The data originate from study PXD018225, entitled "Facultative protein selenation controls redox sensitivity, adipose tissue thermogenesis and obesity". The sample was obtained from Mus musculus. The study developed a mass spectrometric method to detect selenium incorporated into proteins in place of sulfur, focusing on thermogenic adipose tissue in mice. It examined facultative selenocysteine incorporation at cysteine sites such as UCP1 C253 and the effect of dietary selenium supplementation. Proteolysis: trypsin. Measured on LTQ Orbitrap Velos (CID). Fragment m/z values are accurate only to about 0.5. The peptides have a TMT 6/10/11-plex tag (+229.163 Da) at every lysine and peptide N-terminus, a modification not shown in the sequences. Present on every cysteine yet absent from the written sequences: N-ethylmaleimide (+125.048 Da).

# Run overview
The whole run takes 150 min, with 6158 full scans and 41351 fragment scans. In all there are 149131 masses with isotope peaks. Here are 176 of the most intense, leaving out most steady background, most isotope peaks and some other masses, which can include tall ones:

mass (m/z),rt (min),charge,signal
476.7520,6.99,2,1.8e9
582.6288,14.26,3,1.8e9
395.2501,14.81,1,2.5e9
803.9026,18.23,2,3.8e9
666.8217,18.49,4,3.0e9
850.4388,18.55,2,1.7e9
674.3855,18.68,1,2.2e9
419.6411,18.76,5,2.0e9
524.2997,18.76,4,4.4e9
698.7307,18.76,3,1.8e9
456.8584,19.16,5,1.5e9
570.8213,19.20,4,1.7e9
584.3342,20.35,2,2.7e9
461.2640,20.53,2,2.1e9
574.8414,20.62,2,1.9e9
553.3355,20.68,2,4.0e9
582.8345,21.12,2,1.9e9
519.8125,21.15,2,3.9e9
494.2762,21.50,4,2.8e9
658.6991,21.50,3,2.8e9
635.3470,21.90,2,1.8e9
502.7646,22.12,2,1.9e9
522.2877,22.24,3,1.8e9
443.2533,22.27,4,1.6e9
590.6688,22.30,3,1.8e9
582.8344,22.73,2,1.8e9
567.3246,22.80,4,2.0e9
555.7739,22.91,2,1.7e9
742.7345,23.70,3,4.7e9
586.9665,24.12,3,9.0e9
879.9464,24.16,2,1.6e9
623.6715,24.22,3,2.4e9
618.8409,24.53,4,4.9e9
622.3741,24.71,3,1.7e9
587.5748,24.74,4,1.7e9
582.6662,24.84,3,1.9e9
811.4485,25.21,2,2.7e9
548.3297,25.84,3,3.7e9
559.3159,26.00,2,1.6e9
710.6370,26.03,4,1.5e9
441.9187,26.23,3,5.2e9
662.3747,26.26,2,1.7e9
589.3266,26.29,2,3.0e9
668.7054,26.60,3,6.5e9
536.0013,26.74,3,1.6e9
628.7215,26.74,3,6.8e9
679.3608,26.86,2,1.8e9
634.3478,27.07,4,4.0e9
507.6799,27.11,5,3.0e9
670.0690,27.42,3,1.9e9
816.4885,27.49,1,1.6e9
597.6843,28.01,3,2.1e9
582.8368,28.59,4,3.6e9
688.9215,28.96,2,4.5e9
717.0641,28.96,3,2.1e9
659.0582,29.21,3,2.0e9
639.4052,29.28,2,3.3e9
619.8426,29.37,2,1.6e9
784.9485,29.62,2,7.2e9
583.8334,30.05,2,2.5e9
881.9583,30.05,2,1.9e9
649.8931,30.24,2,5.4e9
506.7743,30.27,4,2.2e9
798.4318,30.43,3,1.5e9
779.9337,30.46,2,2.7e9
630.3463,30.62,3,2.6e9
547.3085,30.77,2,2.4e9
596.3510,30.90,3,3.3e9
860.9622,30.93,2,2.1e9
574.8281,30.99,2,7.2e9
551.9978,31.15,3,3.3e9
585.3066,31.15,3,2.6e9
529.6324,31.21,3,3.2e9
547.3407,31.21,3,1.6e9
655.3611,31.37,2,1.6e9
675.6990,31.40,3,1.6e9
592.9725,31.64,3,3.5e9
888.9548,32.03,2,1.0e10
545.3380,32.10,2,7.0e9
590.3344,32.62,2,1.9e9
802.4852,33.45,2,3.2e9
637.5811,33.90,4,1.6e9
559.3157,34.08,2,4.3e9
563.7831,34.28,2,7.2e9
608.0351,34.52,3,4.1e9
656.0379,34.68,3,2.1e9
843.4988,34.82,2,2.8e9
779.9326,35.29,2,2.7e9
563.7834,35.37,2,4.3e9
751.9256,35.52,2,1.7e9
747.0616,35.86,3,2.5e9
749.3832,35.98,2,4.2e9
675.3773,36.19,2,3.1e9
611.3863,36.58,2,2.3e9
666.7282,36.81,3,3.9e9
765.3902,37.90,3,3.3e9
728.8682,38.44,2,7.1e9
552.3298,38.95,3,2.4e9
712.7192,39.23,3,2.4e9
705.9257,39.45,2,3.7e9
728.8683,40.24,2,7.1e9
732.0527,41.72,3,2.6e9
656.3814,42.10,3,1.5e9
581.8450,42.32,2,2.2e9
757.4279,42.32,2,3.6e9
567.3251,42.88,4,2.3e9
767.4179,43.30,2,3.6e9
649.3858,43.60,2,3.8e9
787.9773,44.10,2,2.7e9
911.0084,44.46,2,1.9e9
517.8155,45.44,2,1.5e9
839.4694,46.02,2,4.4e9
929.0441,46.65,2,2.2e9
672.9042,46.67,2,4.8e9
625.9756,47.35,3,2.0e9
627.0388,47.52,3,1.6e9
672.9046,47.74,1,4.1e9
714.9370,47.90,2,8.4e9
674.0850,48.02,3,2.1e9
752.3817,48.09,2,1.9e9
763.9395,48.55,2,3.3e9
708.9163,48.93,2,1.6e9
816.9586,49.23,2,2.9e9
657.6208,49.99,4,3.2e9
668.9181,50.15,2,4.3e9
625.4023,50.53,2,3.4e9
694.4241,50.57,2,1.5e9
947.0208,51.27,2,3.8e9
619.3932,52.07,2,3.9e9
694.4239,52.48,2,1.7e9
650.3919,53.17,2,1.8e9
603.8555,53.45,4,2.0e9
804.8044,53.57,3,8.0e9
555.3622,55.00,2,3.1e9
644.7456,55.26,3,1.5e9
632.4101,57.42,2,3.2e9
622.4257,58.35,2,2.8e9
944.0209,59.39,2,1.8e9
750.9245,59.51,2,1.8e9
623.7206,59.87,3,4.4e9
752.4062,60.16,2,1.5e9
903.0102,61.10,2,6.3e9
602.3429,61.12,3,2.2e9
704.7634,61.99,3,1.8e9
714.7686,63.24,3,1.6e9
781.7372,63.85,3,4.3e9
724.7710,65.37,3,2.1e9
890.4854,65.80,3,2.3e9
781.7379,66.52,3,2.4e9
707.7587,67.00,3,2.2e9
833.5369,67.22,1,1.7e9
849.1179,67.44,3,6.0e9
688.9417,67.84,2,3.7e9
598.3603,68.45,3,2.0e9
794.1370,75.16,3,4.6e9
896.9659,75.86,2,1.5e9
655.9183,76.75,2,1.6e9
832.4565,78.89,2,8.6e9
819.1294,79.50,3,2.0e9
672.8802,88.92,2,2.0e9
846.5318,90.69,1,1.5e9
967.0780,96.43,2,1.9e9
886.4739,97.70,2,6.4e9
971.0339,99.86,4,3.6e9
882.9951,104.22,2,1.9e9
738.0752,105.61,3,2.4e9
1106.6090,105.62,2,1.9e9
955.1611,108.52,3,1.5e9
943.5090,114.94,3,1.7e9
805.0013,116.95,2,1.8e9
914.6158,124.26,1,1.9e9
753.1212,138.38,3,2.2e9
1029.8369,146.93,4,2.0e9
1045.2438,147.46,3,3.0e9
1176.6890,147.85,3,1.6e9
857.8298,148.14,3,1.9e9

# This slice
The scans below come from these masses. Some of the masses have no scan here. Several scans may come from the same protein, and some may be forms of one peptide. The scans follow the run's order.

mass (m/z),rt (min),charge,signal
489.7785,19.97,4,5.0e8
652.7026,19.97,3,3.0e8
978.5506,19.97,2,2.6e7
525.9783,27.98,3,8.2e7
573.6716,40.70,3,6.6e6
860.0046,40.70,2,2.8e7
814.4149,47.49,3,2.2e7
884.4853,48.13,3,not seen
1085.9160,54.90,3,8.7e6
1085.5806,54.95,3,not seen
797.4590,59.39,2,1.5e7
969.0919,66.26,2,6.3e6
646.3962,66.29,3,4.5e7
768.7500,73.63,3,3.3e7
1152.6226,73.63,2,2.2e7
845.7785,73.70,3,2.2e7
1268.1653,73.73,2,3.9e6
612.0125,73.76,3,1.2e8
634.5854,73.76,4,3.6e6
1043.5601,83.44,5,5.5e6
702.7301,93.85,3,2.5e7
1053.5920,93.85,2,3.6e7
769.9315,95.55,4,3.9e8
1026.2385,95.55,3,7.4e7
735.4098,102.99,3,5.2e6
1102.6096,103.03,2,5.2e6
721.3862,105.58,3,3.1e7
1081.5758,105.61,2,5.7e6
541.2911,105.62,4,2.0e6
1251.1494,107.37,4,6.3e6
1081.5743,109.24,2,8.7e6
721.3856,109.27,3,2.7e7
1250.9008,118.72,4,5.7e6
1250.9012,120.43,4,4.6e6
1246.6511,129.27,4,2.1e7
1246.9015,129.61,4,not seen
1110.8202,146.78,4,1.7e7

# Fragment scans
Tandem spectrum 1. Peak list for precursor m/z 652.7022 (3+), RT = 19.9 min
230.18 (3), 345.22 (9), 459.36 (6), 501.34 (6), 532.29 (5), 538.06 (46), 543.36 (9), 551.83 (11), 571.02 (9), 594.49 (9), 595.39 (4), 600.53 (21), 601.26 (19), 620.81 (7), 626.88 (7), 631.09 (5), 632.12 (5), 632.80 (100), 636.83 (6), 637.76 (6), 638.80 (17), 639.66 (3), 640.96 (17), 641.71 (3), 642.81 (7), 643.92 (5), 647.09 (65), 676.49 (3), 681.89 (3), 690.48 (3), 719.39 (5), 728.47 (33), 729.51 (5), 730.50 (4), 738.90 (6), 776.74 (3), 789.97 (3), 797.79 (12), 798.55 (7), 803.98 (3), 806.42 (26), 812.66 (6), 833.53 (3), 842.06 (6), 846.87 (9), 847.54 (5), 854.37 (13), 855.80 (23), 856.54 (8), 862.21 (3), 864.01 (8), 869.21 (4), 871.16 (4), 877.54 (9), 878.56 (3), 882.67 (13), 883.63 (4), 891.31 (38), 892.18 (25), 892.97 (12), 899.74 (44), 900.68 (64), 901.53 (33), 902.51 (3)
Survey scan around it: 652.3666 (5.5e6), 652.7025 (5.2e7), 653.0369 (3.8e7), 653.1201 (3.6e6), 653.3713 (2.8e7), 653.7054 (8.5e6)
Best hit: DRPFKPYNFSAR (99%)
Peak identities:
- 345.22: b1
- 501.34: b2
- 538.06: y11^3
- 551.83: b5^2
- 571.02: b10^3
- 594.49: y5
- 595.39: y5 isotope
- 600.53: b6^2
- 647.09: precursor-H2O^3
- 681.89: b7^2
- 728.47: y10^2
- 738.90: b8^2
- 806.42: y11^2
- 812.66: b9^2
- 854.37: y7
- 855.80: b10^2
- 882.67: b11-H2O^2
- 891.31: b11^2

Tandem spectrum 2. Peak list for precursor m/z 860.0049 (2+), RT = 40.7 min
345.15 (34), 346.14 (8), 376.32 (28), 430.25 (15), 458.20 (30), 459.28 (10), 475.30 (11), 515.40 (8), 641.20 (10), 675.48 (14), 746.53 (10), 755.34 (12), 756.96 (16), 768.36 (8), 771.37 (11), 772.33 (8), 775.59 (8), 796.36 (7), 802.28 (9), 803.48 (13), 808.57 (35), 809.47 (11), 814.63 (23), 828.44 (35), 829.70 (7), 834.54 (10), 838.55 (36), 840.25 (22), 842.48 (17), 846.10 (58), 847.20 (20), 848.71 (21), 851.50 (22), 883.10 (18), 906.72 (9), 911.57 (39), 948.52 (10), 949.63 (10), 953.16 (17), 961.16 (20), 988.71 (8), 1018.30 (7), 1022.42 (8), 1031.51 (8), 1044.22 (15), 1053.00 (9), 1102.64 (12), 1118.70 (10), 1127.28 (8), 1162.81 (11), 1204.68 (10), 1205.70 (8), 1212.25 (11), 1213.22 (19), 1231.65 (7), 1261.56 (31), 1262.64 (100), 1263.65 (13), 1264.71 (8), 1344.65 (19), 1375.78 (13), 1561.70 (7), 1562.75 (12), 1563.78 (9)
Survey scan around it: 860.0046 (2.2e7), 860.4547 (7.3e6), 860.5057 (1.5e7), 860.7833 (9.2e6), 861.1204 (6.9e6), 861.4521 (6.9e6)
Best hit: DIPSETGTSLIK (90%)
Peak identities:
- 345.15: b1
- 376.32: y1
- 430.25: a2
- 458.20: b2
- 459.28: b2 isotope
- 771.37: b5
- 829.70: y6-H2O
- 948.52: y7
- 1261.56: y10

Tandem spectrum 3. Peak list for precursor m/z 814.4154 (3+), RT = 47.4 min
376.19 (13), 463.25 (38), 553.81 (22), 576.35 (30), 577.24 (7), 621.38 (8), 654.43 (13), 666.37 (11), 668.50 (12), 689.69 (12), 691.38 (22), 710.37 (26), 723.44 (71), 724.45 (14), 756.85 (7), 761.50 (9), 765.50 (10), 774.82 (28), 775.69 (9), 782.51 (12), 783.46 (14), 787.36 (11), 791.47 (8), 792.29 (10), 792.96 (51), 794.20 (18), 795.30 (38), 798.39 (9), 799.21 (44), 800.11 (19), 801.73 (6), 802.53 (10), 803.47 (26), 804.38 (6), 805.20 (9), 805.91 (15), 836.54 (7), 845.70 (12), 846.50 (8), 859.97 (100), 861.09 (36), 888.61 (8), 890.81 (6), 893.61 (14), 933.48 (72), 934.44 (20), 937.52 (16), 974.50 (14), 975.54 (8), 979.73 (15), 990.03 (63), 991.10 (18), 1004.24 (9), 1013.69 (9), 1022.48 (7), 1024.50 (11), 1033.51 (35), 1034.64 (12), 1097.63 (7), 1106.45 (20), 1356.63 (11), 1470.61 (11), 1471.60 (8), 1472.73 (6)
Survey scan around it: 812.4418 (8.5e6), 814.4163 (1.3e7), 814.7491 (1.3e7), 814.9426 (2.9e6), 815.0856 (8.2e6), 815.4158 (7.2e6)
Best hit: GHAGNPCDPTDEGIFISK (99%)
Peak identities:
- 376.19: y1
- 463.25: y2
- 553.81: b8^2
- 576.35: y3
- 577.24: y3 isotope
- 666.37: b5
- 668.50: y10^2
- 710.37: b11^2
- 723.44: y4
- 724.45: y4 isotope
- 774.82: b12^2
- 803.47: b13^2
- 836.54: y5
- 859.97: b14^2
- 888.61: y13^2
- 893.61: y6
- 933.48: b15^2
- 990.03: b16^2
- 1022.48: y7
- 1024.50: b17-H2O^2
- 1033.51: b17^2
- 1106.45: b8

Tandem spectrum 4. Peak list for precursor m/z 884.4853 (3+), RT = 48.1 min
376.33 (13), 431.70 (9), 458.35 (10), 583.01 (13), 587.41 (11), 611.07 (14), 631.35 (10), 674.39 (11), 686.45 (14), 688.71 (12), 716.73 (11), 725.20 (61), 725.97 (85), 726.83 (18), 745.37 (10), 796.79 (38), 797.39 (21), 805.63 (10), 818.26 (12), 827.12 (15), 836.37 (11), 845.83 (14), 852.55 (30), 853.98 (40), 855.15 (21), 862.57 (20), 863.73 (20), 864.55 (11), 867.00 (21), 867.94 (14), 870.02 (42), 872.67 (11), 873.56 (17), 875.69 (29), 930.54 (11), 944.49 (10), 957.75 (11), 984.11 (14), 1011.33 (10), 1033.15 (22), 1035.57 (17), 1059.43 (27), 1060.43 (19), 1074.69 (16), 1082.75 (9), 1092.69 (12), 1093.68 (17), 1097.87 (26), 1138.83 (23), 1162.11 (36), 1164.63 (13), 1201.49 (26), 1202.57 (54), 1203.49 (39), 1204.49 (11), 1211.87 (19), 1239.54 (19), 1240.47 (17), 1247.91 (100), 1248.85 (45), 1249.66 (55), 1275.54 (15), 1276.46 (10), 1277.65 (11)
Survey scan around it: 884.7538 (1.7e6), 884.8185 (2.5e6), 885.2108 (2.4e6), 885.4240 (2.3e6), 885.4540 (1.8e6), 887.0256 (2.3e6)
Best hit: VEEVEEDSEVLATEKEK picked at isotope +1 (99%)
Peak identities:
- 376.33: y1
- 458.35: b2
- 587.41: b3
- 686.45: b4
- 688.71: y8^2 or y14^3
- 796.79: y10^2
- 797.39: b5-H2O
- 853.98: y11^2
- 862.57: y3
- 944.49: b6
- 1059.43: b7
- 1060.43: b7 isotope
- 1074.69: y5-H2O
- 1092.69: y5
- 1275.54: b9
- 1276.46: b9 isotope

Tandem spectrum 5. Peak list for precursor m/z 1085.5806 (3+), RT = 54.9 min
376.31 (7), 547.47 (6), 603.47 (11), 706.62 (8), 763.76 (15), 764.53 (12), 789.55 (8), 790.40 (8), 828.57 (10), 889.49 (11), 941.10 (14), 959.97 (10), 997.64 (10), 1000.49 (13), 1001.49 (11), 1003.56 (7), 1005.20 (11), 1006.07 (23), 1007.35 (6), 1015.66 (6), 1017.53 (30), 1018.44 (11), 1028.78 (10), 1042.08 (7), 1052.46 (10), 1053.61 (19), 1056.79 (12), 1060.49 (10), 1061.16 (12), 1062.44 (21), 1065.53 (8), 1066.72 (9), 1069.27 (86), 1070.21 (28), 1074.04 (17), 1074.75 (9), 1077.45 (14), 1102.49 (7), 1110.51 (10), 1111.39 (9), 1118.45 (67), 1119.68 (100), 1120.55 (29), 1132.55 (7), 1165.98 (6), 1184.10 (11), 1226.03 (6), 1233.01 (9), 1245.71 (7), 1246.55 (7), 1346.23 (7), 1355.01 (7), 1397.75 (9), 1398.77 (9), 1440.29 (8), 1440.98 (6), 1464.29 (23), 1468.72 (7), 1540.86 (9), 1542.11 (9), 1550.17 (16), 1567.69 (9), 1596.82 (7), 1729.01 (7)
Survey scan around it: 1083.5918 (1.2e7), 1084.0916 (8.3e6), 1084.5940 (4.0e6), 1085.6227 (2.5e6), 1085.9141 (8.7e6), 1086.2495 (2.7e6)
Best hit: VFANEVNDHRDQIIELDQTGNQLK (99%)
Peak identities:
- 376.31: y1
- 547.47: b3
- 706.62: b10^2
- 763.76: b11^2
- 790.40: b5
- 889.49: y6 or b6
- 941.10: b14^2
- 1000.49: y15^2 or y7-NH3
- 1003.56: b7
- 1017.53: y7
- 1018.44: y7 isotope
- 1062.44: b16^2
- 1069.27: y16^2
- 1110.51: b17-H2O^2
- 1118.45: b8
- 1119.68: b17^2
- 1132.55: y8
- 1233.01: y19^2
- 1245.71: y9
- 1246.55: y9 isotope
- 1355.01: y21^2
- 1440.29: b23^2
- 1729.01: y13

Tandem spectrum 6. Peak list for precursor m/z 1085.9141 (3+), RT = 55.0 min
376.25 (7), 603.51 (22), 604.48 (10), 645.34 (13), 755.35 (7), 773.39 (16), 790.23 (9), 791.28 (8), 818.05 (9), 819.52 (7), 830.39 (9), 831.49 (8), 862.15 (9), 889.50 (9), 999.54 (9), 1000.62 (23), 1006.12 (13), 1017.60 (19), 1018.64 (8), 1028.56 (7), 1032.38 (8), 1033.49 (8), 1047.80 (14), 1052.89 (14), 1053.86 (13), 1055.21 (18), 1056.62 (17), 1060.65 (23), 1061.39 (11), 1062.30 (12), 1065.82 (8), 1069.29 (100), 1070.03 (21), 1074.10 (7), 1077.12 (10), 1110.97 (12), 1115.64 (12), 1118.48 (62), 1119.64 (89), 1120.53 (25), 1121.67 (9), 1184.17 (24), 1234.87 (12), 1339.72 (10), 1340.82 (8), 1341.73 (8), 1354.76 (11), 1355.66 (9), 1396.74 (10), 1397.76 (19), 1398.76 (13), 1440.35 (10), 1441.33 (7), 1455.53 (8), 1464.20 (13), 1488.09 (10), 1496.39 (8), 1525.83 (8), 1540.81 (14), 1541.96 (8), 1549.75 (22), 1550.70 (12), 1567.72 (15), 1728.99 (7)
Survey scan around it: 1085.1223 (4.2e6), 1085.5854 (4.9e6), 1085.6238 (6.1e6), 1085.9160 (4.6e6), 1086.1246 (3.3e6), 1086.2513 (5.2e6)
Best hit: VFANEVNDHRDQIIELDQTGNQLK picked at isotope +1 (65%) or VFANEVNDHRDQ[Deamidated]IIELDQTGNQLK (10%) or VFAN[Deamidated]EVNDHRDQIIELDQTGNQLK (5%) or VFANEVN[Deamidated]DHRDQIIELDQTGNQLK (5%)
Peak identities for the leading candidate:
- 376.25: y1
- 773.39: b5-NH3
- 790.23: b5
- 889.50: y6 or b6
- 999.54: y7-H2O
- 1000.62: y15^2 or y7-NH3
- 1017.60: y7
- 1018.64: y7 isotope
- 1062.30: b16^2
- 1069.29: y16^2
- 1115.64: y8-NH3
- 1118.48: b8
- 1119.64: b17^2
- 1354.76: y21^2
- 1440.35: b23^2
- 1464.20: y23^2
- 1728.99: y13

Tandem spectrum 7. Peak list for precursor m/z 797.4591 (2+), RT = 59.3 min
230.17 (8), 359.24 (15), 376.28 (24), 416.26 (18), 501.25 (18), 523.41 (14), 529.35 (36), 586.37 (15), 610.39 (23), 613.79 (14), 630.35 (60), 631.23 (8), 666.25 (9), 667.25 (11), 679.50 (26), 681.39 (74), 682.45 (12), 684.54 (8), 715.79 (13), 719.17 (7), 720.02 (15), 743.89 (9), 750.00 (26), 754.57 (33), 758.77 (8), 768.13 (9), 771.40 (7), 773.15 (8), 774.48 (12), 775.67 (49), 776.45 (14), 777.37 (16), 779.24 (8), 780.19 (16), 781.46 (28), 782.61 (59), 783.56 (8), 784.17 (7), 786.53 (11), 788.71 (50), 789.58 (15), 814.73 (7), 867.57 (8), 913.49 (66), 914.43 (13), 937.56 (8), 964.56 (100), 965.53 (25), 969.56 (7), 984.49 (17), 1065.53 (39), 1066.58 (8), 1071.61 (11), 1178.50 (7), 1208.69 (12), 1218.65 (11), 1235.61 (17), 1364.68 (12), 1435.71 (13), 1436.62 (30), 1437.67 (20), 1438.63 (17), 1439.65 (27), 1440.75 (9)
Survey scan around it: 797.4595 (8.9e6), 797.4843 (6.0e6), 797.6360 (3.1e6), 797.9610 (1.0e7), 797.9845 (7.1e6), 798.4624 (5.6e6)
Best hit: EGITPWASFK (99%)
Peak identities:
- 359.24: b1
- 376.28: y1
- 416.26: b2
- 501.25: a3
- 523.41: y2
- 529.35: b3
- 610.39: y3
- 630.35: b4
- 631.23: b4 isotope
- 681.39: y4
- 682.45: y4 isotope
- 788.71: precursor-H2O^2
- 867.57: y5
- 913.49: b6
- 914.43: b6 isotope
- 964.56: y6
- 965.53: y6 isotope
- 984.49: b7
- 1065.53: y7
- 1066.58: y7 isotope
- 1071.61: b8
- 1218.65: b9
- 1235.61: y9

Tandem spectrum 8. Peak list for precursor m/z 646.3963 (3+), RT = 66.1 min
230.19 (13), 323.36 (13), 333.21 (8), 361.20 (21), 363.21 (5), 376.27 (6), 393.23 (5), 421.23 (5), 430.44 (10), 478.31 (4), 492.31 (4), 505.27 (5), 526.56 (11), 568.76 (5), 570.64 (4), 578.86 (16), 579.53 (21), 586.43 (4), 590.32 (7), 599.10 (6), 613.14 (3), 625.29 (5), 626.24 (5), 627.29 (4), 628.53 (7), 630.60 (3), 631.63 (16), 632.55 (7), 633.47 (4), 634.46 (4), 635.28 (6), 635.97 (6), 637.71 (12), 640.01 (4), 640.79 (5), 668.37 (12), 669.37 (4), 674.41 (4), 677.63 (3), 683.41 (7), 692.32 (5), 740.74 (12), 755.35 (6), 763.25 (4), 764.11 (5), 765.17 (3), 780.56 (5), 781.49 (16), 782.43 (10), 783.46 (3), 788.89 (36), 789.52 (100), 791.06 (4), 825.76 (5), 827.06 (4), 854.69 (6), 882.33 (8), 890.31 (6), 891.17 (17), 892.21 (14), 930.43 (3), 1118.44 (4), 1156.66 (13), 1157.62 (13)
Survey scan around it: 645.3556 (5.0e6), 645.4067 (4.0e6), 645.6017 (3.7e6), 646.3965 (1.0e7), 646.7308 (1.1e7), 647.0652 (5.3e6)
Best hit: MPPLIPAEVDKIR (99%)
Peak identities:
- 323.36: y3^2
- 333.21: a1
- 361.20: b1
- 430.44: y5^2 or a2
- 526.56: y12^3
- 578.86: y8^2
- 635.28: y9^2
- 637.71: b10-H2O^2
- 668.37: b4
- 669.37: b4 isotope
- 740.74: y11^2
- 781.49: b5
- 782.43: b5 isotope
- 788.89: y12^2
- 1156.66: y8

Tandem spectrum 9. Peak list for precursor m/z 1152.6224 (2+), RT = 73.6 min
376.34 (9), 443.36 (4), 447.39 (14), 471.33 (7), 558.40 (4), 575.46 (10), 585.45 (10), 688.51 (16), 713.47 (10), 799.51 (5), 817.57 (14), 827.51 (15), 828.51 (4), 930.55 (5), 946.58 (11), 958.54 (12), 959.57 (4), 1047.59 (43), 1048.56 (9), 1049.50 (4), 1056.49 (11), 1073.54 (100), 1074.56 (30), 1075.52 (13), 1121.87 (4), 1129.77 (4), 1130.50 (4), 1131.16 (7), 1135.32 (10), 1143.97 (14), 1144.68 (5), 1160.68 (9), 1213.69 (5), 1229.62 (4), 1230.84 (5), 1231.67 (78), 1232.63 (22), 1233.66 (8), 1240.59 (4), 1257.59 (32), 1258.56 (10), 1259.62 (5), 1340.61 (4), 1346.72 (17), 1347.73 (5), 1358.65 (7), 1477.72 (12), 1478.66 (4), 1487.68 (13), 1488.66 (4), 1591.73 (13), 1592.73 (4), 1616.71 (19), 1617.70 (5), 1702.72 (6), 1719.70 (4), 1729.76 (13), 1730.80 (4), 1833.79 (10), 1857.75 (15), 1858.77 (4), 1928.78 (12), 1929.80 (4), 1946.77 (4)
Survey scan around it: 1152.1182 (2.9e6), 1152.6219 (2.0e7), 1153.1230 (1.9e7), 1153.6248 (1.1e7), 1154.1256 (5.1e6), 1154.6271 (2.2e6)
Best hit: AGLNQNMDAITEELQAK (99%)
Peak identities:
- 376.34: y1
- 443.36: a3
- 447.39: y2
- 471.33: b3
- 558.40: y3-NH3
- 575.46: y3
- 585.45: b4
- 688.51: y4
- 713.47: b5
- 817.57: y5
- 827.51: b6
- 828.51: b6 isotope
- 930.55: a7
- 946.58: y6
- 958.54: b7
- 959.57: b7 isotope
- 1047.59: y7
- 1048.56: y7 isotope
- 1056.49: b8-NH3
- 1073.54: b8
- 1074.56: b8 isotope
- 1144.68: b9
- 1160.68: y8
- 1213.69: y9-H2O
- 1229.62: a10
- 1231.67: y9
- 1232.63: y9 isotope
- 1240.59: b10-NH3
- 1257.59: b10
- 1258.56: b10 isotope
- 1340.61: b11-H2O
- 1346.72: y10
- 1347.73: y10 isotope
- 1358.65: b11
- 1477.72: y11
- 1478.66: y11 isotope
- 1487.68: b12
- 1488.66: b12 isotope
- 1591.73: y12
- 1592.73: y12 isotope
- 1616.71: b13
- 1617.70: b13 isotope
- 1702.72: y13-NH3
- 1719.70: y13
- 1729.76: b14
- 1730.80: b14 isotope
- 1833.79: y14
- 1857.75: b15
- 1858.77: b15 isotope
- 1928.78: b16
- 1929.80: b16 isotope

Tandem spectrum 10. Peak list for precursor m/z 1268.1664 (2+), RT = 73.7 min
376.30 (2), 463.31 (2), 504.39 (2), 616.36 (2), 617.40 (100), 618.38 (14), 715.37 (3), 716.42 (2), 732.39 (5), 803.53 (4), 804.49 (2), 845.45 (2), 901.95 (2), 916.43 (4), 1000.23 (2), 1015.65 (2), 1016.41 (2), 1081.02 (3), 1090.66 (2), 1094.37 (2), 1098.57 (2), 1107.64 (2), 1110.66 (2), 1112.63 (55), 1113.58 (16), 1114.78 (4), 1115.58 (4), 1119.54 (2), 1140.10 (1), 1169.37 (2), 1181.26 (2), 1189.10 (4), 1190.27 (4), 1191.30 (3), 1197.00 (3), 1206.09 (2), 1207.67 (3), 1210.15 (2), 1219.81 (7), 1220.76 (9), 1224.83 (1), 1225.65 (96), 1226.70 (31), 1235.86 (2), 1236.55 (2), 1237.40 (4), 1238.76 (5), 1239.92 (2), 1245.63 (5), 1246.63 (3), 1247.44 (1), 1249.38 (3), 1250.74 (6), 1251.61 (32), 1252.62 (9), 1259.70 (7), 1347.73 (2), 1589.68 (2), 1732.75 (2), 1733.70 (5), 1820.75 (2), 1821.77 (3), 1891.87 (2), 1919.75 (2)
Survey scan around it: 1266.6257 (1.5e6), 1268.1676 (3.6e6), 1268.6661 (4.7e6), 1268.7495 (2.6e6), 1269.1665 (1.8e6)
Best hit: SRLETMNQCWESVLQK (90%)
Peak identities:
- 376.30: y1
- 504.39: y2
- 617.40: y3
- 618.38: y3 isotope
- 715.37: b4
- 803.53: y5
- 804.49: y5 isotope
- 1732.75: b11

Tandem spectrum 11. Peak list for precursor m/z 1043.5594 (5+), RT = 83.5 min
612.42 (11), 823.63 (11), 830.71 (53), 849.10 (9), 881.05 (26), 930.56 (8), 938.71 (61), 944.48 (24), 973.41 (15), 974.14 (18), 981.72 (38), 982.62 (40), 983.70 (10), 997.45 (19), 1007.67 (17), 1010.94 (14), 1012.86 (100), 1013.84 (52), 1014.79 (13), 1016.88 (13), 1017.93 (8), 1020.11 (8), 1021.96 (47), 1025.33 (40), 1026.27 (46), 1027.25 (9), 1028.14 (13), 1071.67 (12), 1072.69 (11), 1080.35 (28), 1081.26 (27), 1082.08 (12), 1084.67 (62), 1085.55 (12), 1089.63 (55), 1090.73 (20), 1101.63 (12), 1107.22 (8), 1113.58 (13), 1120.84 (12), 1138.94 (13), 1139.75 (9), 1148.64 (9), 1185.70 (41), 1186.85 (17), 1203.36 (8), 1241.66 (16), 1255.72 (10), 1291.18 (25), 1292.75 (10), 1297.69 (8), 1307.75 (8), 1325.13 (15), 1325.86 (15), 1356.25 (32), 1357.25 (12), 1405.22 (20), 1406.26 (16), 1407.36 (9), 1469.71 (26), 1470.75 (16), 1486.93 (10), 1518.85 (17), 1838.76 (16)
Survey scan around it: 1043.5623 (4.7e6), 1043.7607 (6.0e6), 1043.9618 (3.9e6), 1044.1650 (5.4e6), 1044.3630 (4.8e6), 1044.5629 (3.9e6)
Best hit: ALGSLEGSPSLPDQDKADCIEVQVQSSDTPVTQTTEAVKK (90%)
Peak identities:
- 830.71: y11^2
- 881.05: y12^2
- 938.71: y13^2
- 944.48: b8
- 1089.63: y16^2
- 1120.84: b18^2
- 1203.36: y18^2
- 1241.66: b11
- 1291.18: b20^2
- 1292.75: y28^3
- 1325.13: y29^3
- 1405.22: b22^2
- 1469.71: b23^2
- 1518.85: b24^2

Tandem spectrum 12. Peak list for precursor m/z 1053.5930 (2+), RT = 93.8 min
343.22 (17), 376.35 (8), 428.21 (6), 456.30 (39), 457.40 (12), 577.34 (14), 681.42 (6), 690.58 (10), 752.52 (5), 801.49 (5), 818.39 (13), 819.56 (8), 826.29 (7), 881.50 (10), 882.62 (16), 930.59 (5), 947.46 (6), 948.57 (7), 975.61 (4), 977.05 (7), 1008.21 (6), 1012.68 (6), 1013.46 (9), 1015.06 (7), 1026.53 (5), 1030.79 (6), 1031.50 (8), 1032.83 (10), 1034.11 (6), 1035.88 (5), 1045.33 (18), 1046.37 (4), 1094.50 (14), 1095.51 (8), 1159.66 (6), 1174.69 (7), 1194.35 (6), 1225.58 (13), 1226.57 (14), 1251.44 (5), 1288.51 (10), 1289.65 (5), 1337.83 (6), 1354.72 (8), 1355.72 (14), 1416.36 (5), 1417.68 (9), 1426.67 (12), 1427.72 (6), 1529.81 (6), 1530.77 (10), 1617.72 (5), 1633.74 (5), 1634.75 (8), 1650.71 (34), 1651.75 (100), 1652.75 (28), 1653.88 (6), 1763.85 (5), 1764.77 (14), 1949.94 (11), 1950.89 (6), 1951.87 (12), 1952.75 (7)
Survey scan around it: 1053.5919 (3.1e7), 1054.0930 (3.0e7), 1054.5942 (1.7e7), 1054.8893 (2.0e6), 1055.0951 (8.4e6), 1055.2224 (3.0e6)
Best hit: LLPQAEMFEQLSNK (99%)
Peak identities:
- 343.22: b1
- 376.35: y1
- 428.21: a2
- 456.30: b2
- 457.40: b2 isotope
- 577.34: y3
- 681.42: b4
- 690.58: y4
- 752.52: b5
- 801.49: y5-NH3
- 818.39: y5
- 819.56: y5 isotope
- 881.50: b6
- 882.62: y13^2
- 930.59: y6-NH3
- 947.46: y6
- 1012.68: b7
- 1094.50: y7
- 1095.51: y7 isotope
- 1159.66: b8
- 1225.58: y8
- 1288.51: b9
- 1289.65: b9 isotope
- 1354.72: y9
- 1529.81: b11
- 1633.74: y12-NH3
- 1650.71: y12
- 1763.85: y13

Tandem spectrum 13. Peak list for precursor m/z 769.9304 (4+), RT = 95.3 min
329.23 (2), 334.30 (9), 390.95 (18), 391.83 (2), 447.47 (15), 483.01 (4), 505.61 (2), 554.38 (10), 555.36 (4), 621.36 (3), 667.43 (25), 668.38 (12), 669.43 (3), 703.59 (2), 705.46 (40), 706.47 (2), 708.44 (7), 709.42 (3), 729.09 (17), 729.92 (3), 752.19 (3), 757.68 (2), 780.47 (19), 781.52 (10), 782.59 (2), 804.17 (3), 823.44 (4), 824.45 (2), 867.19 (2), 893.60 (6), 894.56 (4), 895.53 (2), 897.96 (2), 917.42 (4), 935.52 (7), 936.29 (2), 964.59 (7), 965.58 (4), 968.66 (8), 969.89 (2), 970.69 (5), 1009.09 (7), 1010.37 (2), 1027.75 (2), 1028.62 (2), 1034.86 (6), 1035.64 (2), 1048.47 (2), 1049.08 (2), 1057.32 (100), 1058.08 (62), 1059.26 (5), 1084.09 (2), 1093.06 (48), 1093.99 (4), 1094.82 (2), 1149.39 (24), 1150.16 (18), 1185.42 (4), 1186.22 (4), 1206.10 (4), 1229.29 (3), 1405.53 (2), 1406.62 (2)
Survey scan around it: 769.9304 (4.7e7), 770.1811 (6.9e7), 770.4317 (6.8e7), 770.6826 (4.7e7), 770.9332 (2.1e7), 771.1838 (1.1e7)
Best hit: VPQLLIAPFKEEDEWDSPHIVR (99%)
Peak identities:
- 329.23: b1
- 334.30: b4^2
- 390.95: b5^2
- 447.47: b6^2
- 554.38: b3
- 555.36: b3 isotope
- 621.36: y5
- 667.43: b4
- 668.38: b4 isotope
- 705.46: y15^3
- 708.44: y6
- 709.42: y6 isotope
- 729.09: y16^3
- 780.47: b5
- 781.52: b5 isotope
- 823.44: y7
- 824.45: y7 isotope
- 893.60: b6
- 894.56: b6 isotope
- 964.59: b7
- 965.58: b7 isotope
- 1057.32: y15^2
- 1149.39: y17^2

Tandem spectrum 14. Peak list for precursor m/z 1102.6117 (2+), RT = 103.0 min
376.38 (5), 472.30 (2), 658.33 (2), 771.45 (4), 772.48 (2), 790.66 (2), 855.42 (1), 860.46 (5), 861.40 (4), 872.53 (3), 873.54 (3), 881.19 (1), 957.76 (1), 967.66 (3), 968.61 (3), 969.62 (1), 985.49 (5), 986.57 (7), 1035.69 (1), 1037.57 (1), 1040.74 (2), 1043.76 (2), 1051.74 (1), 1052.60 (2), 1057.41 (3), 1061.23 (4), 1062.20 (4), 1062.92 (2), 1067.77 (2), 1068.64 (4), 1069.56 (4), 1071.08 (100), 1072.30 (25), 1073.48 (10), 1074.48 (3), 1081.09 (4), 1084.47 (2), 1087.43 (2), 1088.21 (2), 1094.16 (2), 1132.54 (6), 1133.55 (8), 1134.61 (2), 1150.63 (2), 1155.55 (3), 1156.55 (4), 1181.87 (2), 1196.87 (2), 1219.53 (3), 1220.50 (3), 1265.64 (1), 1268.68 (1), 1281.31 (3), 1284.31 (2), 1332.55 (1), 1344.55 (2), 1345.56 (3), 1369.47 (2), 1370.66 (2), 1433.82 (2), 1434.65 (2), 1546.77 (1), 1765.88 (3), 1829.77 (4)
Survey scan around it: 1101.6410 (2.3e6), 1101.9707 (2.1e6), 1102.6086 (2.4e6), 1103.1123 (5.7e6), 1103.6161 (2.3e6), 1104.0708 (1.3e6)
Best hit: LEWLTLM[Oxidation]PDAANLDK (99%)
Peak identities:
- 376.38: y1
- 472.30: b2
- 658.33: b3
- 860.46: y6
- 872.53: b5
- 985.49: b6
- 1132.54: b7
- 1219.53: y9
- 1220.50: y9 isotope
- 1344.55: b9

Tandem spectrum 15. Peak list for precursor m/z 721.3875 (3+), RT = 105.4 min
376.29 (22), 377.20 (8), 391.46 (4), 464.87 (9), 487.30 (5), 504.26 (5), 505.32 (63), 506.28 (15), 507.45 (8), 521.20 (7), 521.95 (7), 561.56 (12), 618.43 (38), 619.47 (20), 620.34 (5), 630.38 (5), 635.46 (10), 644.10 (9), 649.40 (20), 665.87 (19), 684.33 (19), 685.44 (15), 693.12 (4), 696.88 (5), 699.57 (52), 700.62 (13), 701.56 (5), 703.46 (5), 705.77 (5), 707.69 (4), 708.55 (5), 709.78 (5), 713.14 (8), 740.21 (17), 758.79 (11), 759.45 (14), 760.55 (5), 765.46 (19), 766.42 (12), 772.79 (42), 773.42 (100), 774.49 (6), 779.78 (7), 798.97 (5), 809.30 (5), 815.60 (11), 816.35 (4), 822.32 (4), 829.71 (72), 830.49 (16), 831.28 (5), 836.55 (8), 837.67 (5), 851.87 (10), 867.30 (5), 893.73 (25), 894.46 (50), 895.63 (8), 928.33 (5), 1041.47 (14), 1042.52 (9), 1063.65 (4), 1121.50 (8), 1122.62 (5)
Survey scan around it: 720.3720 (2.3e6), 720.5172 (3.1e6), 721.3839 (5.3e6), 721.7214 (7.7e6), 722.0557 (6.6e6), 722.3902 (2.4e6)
Best hit: HMWPFICQFIEK (99%)
Peak identities:
- 376.29: y1
- 377.20: y1 isotope
- 464.87: b5^2
- 487.30: y2-H2O
- 505.32: y2
- 506.28: y2 isotope
- 521.20: b6^2
- 561.56: y6^2
- 618.43: y3
- 619.47: y3 isotope
- 635.46: b7^2
- 684.33: b3
- 699.57: b8^2
- 740.21: y9^2
- 765.46: y4
- 766.42: y4 isotope
- 772.79: b9^2
- 829.71: b10^2
- 1041.47: b6
- 1042.52: b6 isotope
- 1121.50: y6
- 1122.62: y6 isotope

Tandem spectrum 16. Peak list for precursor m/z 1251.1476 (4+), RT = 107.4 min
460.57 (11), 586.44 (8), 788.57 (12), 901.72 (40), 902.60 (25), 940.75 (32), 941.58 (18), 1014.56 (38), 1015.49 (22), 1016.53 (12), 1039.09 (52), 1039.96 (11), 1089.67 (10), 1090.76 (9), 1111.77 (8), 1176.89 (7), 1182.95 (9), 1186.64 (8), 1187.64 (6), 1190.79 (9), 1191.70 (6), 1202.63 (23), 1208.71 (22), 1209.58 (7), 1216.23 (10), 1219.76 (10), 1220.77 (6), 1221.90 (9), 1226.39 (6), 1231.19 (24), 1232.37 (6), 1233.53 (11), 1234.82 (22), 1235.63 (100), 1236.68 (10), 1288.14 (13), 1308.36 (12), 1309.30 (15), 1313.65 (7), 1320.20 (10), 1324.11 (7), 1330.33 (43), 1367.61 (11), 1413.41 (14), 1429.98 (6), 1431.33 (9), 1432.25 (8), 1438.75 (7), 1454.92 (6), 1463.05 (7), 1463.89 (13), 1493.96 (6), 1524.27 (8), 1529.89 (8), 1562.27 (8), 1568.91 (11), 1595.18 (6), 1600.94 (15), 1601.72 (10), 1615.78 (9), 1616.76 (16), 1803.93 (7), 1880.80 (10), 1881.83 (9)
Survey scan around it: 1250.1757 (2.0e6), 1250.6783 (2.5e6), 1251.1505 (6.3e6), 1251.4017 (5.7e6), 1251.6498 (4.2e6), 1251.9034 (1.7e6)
Best hit: NSNENLLPGYLKPETM[Oxidation]VMMWTPVPN[Deamidated]TEMSWDKEGK picked at isotope +1 (80%)
Peak identities:
- 460.57: y4^2
- 788.57: b5
- 901.72: b6 or b12^2
- 1014.56: b7
- 1015.49: b7 isotope
- 1039.09: y14^2
- 1089.67: y15^2
- 1111.77: b8
- 1182.95: y16^2
- 1186.64: y24^3
- 1367.61: y29^3
- 1438.75: y8
- 1463.05: b21^2

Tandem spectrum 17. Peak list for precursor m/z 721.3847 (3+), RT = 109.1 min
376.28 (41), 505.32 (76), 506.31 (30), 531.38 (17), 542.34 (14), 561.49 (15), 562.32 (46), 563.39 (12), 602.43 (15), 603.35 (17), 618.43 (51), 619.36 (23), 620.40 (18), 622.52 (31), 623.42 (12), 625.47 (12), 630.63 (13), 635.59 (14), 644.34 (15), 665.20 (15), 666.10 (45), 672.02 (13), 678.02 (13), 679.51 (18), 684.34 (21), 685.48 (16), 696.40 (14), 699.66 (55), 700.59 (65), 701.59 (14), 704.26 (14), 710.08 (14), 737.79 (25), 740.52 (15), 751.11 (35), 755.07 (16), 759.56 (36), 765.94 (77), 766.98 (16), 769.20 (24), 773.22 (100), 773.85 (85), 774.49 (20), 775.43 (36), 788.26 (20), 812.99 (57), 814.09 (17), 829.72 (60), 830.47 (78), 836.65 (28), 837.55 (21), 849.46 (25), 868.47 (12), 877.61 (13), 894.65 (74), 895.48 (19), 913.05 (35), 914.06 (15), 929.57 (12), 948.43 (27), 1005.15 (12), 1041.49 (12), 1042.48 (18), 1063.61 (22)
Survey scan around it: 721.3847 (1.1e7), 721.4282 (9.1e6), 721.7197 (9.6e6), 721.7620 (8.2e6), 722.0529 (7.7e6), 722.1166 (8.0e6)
The same precursor as scan 15, but 4 min later. The peaks in common include that scan's b7^2, b8^2, b9^2, b10^2, y1, y2, y3 and y6^2.
Best hit: HMWPFICQFIEK (95%)
Peak identities:
- 376.28: y1
- 505.32: y2
- 506.31: y2 isotope
- 561.49: y6^2
- 618.43: y3
- 619.36: y3 isotope
- 635.59: b7^2
- 684.34: b3
- 699.66: b8^2
- 773.22: b9^2
- 829.72: b10^2
- 1041.49: b6

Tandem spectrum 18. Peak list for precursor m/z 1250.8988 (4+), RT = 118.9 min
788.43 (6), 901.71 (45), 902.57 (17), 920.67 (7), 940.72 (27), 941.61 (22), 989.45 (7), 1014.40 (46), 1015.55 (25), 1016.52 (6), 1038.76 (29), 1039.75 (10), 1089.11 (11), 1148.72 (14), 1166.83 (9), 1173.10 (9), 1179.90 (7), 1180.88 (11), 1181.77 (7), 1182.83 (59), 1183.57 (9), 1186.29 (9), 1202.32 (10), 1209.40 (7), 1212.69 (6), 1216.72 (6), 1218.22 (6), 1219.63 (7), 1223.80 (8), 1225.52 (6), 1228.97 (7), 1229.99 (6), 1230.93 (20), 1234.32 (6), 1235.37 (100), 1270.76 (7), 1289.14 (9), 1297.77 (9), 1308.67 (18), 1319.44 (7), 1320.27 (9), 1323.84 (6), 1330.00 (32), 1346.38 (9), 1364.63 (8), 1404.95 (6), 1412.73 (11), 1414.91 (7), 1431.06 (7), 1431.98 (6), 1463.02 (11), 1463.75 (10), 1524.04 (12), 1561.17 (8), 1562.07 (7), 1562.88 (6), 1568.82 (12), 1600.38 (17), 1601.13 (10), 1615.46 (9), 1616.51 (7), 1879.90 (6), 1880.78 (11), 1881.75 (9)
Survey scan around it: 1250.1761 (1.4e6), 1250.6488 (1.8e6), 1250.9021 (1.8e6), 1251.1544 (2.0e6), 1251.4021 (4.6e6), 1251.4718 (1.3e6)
Best hit: NSNENLLPGYLKPETMVM[Oxidation]MWTPVPNTEMSWDKEGK picked at isotope +1 (20%) or NSNEN[Deamidated]LLPGYLKPETMVM[Oxidation]MWTPVPNTEMSWDKEGK (15%) or NSN[Deamidated]ENLLPGYLKPETMVM[Oxidation]MWTPVPNTEMSWDKEGK (10%) or N[Deamidated]SNENLLPGYLKPETMVM[Oxidation]MWTPVPNTEMSWDKEGK (10%)
Peak identities for the leading candidate:
- 788.43: b5
- 901.71: b12^2
- 940.72: y12^2
- 1014.40: b7
- 1015.55: b7 isotope
- 1038.76: y14^2
- 1089.11: y15^2
- 1186.29: y24^3
- 1223.80: y25^3
- 1319.44: b19^2
- 1404.95: y30^3
- 1463.02: b21^2
- 1524.04: y33^3
- 1561.17: b23^2
- 1879.90: y12

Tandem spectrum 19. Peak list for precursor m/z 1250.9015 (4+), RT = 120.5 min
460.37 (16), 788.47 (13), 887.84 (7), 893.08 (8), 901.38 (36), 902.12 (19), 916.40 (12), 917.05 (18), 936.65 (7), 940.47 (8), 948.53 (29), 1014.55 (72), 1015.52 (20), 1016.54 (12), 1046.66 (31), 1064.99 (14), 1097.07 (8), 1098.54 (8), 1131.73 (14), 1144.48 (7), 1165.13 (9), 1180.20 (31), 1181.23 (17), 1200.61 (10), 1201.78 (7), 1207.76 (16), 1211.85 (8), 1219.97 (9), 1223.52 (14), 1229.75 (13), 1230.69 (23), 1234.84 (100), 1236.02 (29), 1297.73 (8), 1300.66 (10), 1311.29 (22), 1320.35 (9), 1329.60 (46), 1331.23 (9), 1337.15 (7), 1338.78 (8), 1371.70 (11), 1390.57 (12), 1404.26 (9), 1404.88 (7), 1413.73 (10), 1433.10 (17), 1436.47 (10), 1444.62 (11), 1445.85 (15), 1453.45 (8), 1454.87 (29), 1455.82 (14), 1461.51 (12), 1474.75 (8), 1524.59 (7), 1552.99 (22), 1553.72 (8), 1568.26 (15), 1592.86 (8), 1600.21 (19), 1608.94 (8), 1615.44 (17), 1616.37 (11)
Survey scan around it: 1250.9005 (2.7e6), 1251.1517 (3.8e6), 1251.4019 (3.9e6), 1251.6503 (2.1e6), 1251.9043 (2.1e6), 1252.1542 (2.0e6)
Best hit: NSNENLLPGYLKPETMVMMWTPVPNTEM[Oxidation]SWDKEGK picked at isotope +1 (65%) or NSNENLLPGYLKPETMVMMWTPVP[Oxidation]NTEMSWDKEGK picked at isotope +1 (15%)
The fragments leave the site open.
Peak identities for the leading candidate:
- 460.37: y4^2
- 788.47: b5
- 901.38: b6
- 948.53: y12^2
- 1014.55: b7
- 1015.52: b7 isotope
- 1046.66: y14^2
- 1064.99: b15^2
- 1097.07: y15^2
- 1180.20: b17^2
- 1311.29: b19^2
- 1329.60: y28^3
- 1404.26: b20^2
- 1436.47: y20^2
- 1444.62: b11
- 1445.85: b21-H2O^2
- 1454.87: y8 or b21^2
- 1552.99: b23^2 or y34^3
- 1600.21: y23^2

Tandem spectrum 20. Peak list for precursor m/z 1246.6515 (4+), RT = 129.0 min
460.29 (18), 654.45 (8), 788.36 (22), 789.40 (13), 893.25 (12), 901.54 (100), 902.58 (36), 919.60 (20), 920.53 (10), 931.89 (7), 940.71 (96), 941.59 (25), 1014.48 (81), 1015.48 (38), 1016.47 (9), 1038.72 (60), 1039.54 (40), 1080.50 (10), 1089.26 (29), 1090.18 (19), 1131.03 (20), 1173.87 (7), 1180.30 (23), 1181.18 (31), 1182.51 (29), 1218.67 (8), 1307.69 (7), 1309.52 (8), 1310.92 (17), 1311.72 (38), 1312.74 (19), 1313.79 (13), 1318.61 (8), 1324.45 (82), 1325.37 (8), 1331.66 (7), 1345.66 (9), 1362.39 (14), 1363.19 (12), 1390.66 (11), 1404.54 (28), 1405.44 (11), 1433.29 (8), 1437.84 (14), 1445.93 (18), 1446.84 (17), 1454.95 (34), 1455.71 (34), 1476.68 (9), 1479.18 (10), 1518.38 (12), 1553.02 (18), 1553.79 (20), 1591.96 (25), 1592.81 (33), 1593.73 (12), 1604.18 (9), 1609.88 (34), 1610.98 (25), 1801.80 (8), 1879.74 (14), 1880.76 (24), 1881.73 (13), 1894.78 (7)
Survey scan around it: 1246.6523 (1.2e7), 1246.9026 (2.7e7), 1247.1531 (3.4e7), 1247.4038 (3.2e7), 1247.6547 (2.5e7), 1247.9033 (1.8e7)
Best hit: NSNENLLPGYLKPETMVMMWTPVPNTEMSWDKEGK (90%)
Peak identities:
- 460.29: y4^2
- 654.45: y7^2
- 788.36: b5
- 789.40: b5 isotope
- 901.54: b6 or b12^2
- 919.60: y4
- 920.53: y4 isotope
- 940.71: y12^2
- 1014.48: b7
- 1015.48: b7 isotope
- 1038.72: y14^2
- 1089.26: y15^2
- 1131.03: b16^2
- 1180.30: b17^2
- 1218.67: y25^3
- 1307.69: y7
- 1324.45: y28^3
- 1331.66: b10
- 1404.54: b20^2
- 1445.93: b21-H2O^2
- 1454.95: b21^2
- 1479.18: y21^2
- 1553.02: b23^2
- 1591.96: y23^2
- 1592.81: b24-H2O^2 or b24-NH3^2
- 1801.80: b12
- 1879.74: y12

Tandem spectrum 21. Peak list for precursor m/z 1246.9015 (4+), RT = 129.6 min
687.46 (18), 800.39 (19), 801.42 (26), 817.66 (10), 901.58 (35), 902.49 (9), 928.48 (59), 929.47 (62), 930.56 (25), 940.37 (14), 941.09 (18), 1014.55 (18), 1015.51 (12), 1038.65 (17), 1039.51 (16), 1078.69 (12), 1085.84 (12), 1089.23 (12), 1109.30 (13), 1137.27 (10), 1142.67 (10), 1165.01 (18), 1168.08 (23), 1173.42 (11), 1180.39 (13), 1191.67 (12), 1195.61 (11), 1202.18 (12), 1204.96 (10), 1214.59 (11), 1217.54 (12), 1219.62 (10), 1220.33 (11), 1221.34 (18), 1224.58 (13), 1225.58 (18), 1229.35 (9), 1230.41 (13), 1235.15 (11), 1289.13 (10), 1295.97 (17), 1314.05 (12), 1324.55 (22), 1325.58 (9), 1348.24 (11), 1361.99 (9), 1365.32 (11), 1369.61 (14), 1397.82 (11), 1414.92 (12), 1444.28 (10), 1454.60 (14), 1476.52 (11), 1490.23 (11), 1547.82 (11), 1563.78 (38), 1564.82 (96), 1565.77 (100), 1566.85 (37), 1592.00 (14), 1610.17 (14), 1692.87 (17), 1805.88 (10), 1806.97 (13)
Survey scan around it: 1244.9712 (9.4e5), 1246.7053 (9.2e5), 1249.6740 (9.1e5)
Best hit: NSNENLLPGYLKPETMVMMWTPVPNTEMSWDKEGK picked at isotope +1 (85%)
Peak identities:
- 901.58: b6 or b12^2
- 1014.55: b7
- 1015.51: b7 isotope
- 1038.65: y14^2
- 1089.23: y15^2
- 1180.39: b17^2
- 1454.60: b21^2
- 1592.00: y23^2

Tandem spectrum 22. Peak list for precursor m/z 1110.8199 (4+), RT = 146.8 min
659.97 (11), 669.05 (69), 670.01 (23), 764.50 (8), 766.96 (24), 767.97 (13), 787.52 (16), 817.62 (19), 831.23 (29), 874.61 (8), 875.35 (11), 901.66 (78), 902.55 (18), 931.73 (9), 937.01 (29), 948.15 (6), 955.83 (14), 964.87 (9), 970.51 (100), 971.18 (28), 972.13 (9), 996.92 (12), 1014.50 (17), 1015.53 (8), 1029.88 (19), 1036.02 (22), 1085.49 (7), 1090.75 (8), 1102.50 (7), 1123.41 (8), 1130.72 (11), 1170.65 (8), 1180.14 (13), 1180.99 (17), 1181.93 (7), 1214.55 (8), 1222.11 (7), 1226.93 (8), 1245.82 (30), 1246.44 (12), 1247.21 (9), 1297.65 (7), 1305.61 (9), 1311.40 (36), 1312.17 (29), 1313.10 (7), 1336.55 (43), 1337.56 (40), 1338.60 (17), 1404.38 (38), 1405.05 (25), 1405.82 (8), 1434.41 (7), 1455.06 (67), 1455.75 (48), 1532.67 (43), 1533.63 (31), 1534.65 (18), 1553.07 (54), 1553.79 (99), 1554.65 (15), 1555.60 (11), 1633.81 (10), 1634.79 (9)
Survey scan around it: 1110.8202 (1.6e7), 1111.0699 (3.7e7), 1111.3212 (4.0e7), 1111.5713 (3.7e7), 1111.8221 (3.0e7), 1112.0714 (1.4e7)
Relative to scan 20, the neutral mass is about 543.33 Da lighter. The peaks in common include that scan's b7, b16^2, b17^2, b20^2, b21^2 and b23^2. Shifted by that mass, divided by the ion's charge: that scan's y7 to 764.50 (y4 here), y12 to 1336.55 (y9 here), y12^2 to 669.05 (y9^2 here), y14^2 to 766.96 (y11^2 here), y15^2 to 817.62 (y12^2 here).
Best hit: NSNENLLPGYLKPETMVMMWTPVPNTEMSWDK (90%)
Peak identities:
- 669.05: y9^2
- 764.50: y4
- 766.96: y11^2
- 817.62: y12^2
- 901.66: b12^2
- 1014.50: b7
- 1015.53: b7 isotope
- 1130.72: b16^2
- 1180.14: b17^2
- 1245.82: b18^2
- 1311.40: b19^2
- 1336.55: y9
- 1337.56: y9 isotope
- 1404.38: b20^2
- 1455.06: b21^2
- 1532.67: y11
- 1533.63: y11 isotope
- 1553.07: b23^2
- 1633.81: y12
- 1634.79: y12 isotope

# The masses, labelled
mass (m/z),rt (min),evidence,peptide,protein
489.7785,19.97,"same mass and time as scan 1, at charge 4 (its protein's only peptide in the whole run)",DRPFKPYNFSAR,Farsa (rests on one peptide)
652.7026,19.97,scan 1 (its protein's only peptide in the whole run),DRPFKPYNFSAR,Farsa (rests on one peptide)
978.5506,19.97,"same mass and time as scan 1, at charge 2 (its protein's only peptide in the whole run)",DRPFKPYNFSAR,Farsa (rests on one peptide)
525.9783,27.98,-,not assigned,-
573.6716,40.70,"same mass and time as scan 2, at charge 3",DIPSETGTSLIK,Macf1
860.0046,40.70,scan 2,DIPSETGTSLIK,Macf1
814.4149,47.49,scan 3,GHAGNPCDPTDEGIFISK,Scrib
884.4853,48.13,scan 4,VEEVEEDSEVLATEKEK picked at isotope +1,Akap12
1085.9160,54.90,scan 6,VFANEVNDHRDQIIELDQTGNQLK picked at isotope +1 (modification uncertain),Macf1
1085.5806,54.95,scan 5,VFANEVNDHRDQIIELDQTGNQLK,Macf1
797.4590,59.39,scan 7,EGITPWASFK,Akap12
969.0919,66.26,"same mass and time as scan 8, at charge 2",MPPLIPAEVDKIR,Macf1
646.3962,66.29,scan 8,MPPLIPAEVDKIR,Macf1
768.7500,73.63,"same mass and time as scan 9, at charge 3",AGLNQNMDAITEELQAK,Macf1
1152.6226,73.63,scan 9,AGLNQNMDAITEELQAK,Macf1
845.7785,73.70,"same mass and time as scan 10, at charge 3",SRLETMNQCWESVLQK,Macf1
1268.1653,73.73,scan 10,SRLETMNQCWESVLQK,Macf1
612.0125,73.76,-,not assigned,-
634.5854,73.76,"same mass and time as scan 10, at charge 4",SRLETMNQCWESVLQK,Macf1
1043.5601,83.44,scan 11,ALGSLEGSPSLPDQDKADCIEVQVQSSDTPVTQTTEAVKK,Akap12
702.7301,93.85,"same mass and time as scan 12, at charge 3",LLPQAEMFEQLSNK,Macf1
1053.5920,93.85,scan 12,LLPQAEMFEQLSNK,Macf1
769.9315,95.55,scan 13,VPQLLIAPFKEEDEWDSPHIVR,P4ha2
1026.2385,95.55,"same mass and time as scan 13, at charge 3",VPQLLIAPFKEEDEWDSPHIVR,P4ha2
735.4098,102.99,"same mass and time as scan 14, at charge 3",LEWLTLM[Oxidation]PDAANLDK,Esyt2
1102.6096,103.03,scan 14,LEWLTLM[Oxidation]PDAANLDK,Esyt2
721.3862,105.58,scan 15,HMWPFICQFIEK,Esyt2
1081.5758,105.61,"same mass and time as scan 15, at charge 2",HMWPFICQFIEK,Esyt2
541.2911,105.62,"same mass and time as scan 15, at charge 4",HMWPFICQFIEK,Esyt2
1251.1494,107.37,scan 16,NSNENLLPGYLKPETM[Oxidation]VMMWTPVPN[Deamidated]TEMSWDKEGK picked at isotope +1 (uncertain),"Lactb, if the peptide is right"
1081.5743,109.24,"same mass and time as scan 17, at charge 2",HMWPFICQFIEK,Esyt2
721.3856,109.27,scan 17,HMWPFICQFIEK,Esyt2
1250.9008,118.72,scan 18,NSNENLLPGYLKPETMVM[Oxidation]MWTPVPNTEMSWDKEGK picked at isotope +1 (only a guess),"Lactb, if the peptide is right"
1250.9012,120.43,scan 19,NSNENLLPGYLKPETMVMMWTPVPNTEM[Oxidation]SWDKEGK picked at isotope +1 (site uncertain),Lactb
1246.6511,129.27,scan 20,NSNENLLPGYLKPETMVMMWTPVPNTEMSWDKEGK,Lactb
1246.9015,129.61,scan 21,NSNENLLPGYLKPETMVMMWTPVPNTEMSWDKEGK picked at isotope +1,Lactb
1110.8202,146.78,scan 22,NSNENLLPGYLKPETMVMMWTPVPNTEMSWDK,Lactb

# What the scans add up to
- Scans 2, 5, 6, 8, 9, 10 and 12: 6 peptides of Microtubule-actin cross-linking factor 1, isoforms 1/2/3/4 (Macf1, Q9QXZ0). These scans cover residues 2177-2188, 4181-4194, 4949-4965, 5872-5884, 6260-6275 and 6443-6466 of its 7354 residues.
- Scans 4, 7 and 11: 3 peptides of A-kinase anchor protein 12 (Akap12, Q9WTQ5). These scans cover residues 591-600, 1052-1068 and 1348-1387 of its 1684 residues.
- Scans 14, 15 and 17: 2 peptides of Extended synaptotagmin-2 (Esyt2, Q3TZZ7). These scans cover residues 128-139 and 427-441 of its 845 residues.
- Scans 19, 20, 21 and 22: 2 peptides of Serine beta-lactamase-like protein LACTB, mitochondrial (Lactb, Q9EP89). These scans cover residues 429-463 of its 551 residues. Scans 16 and 18 may belong here too.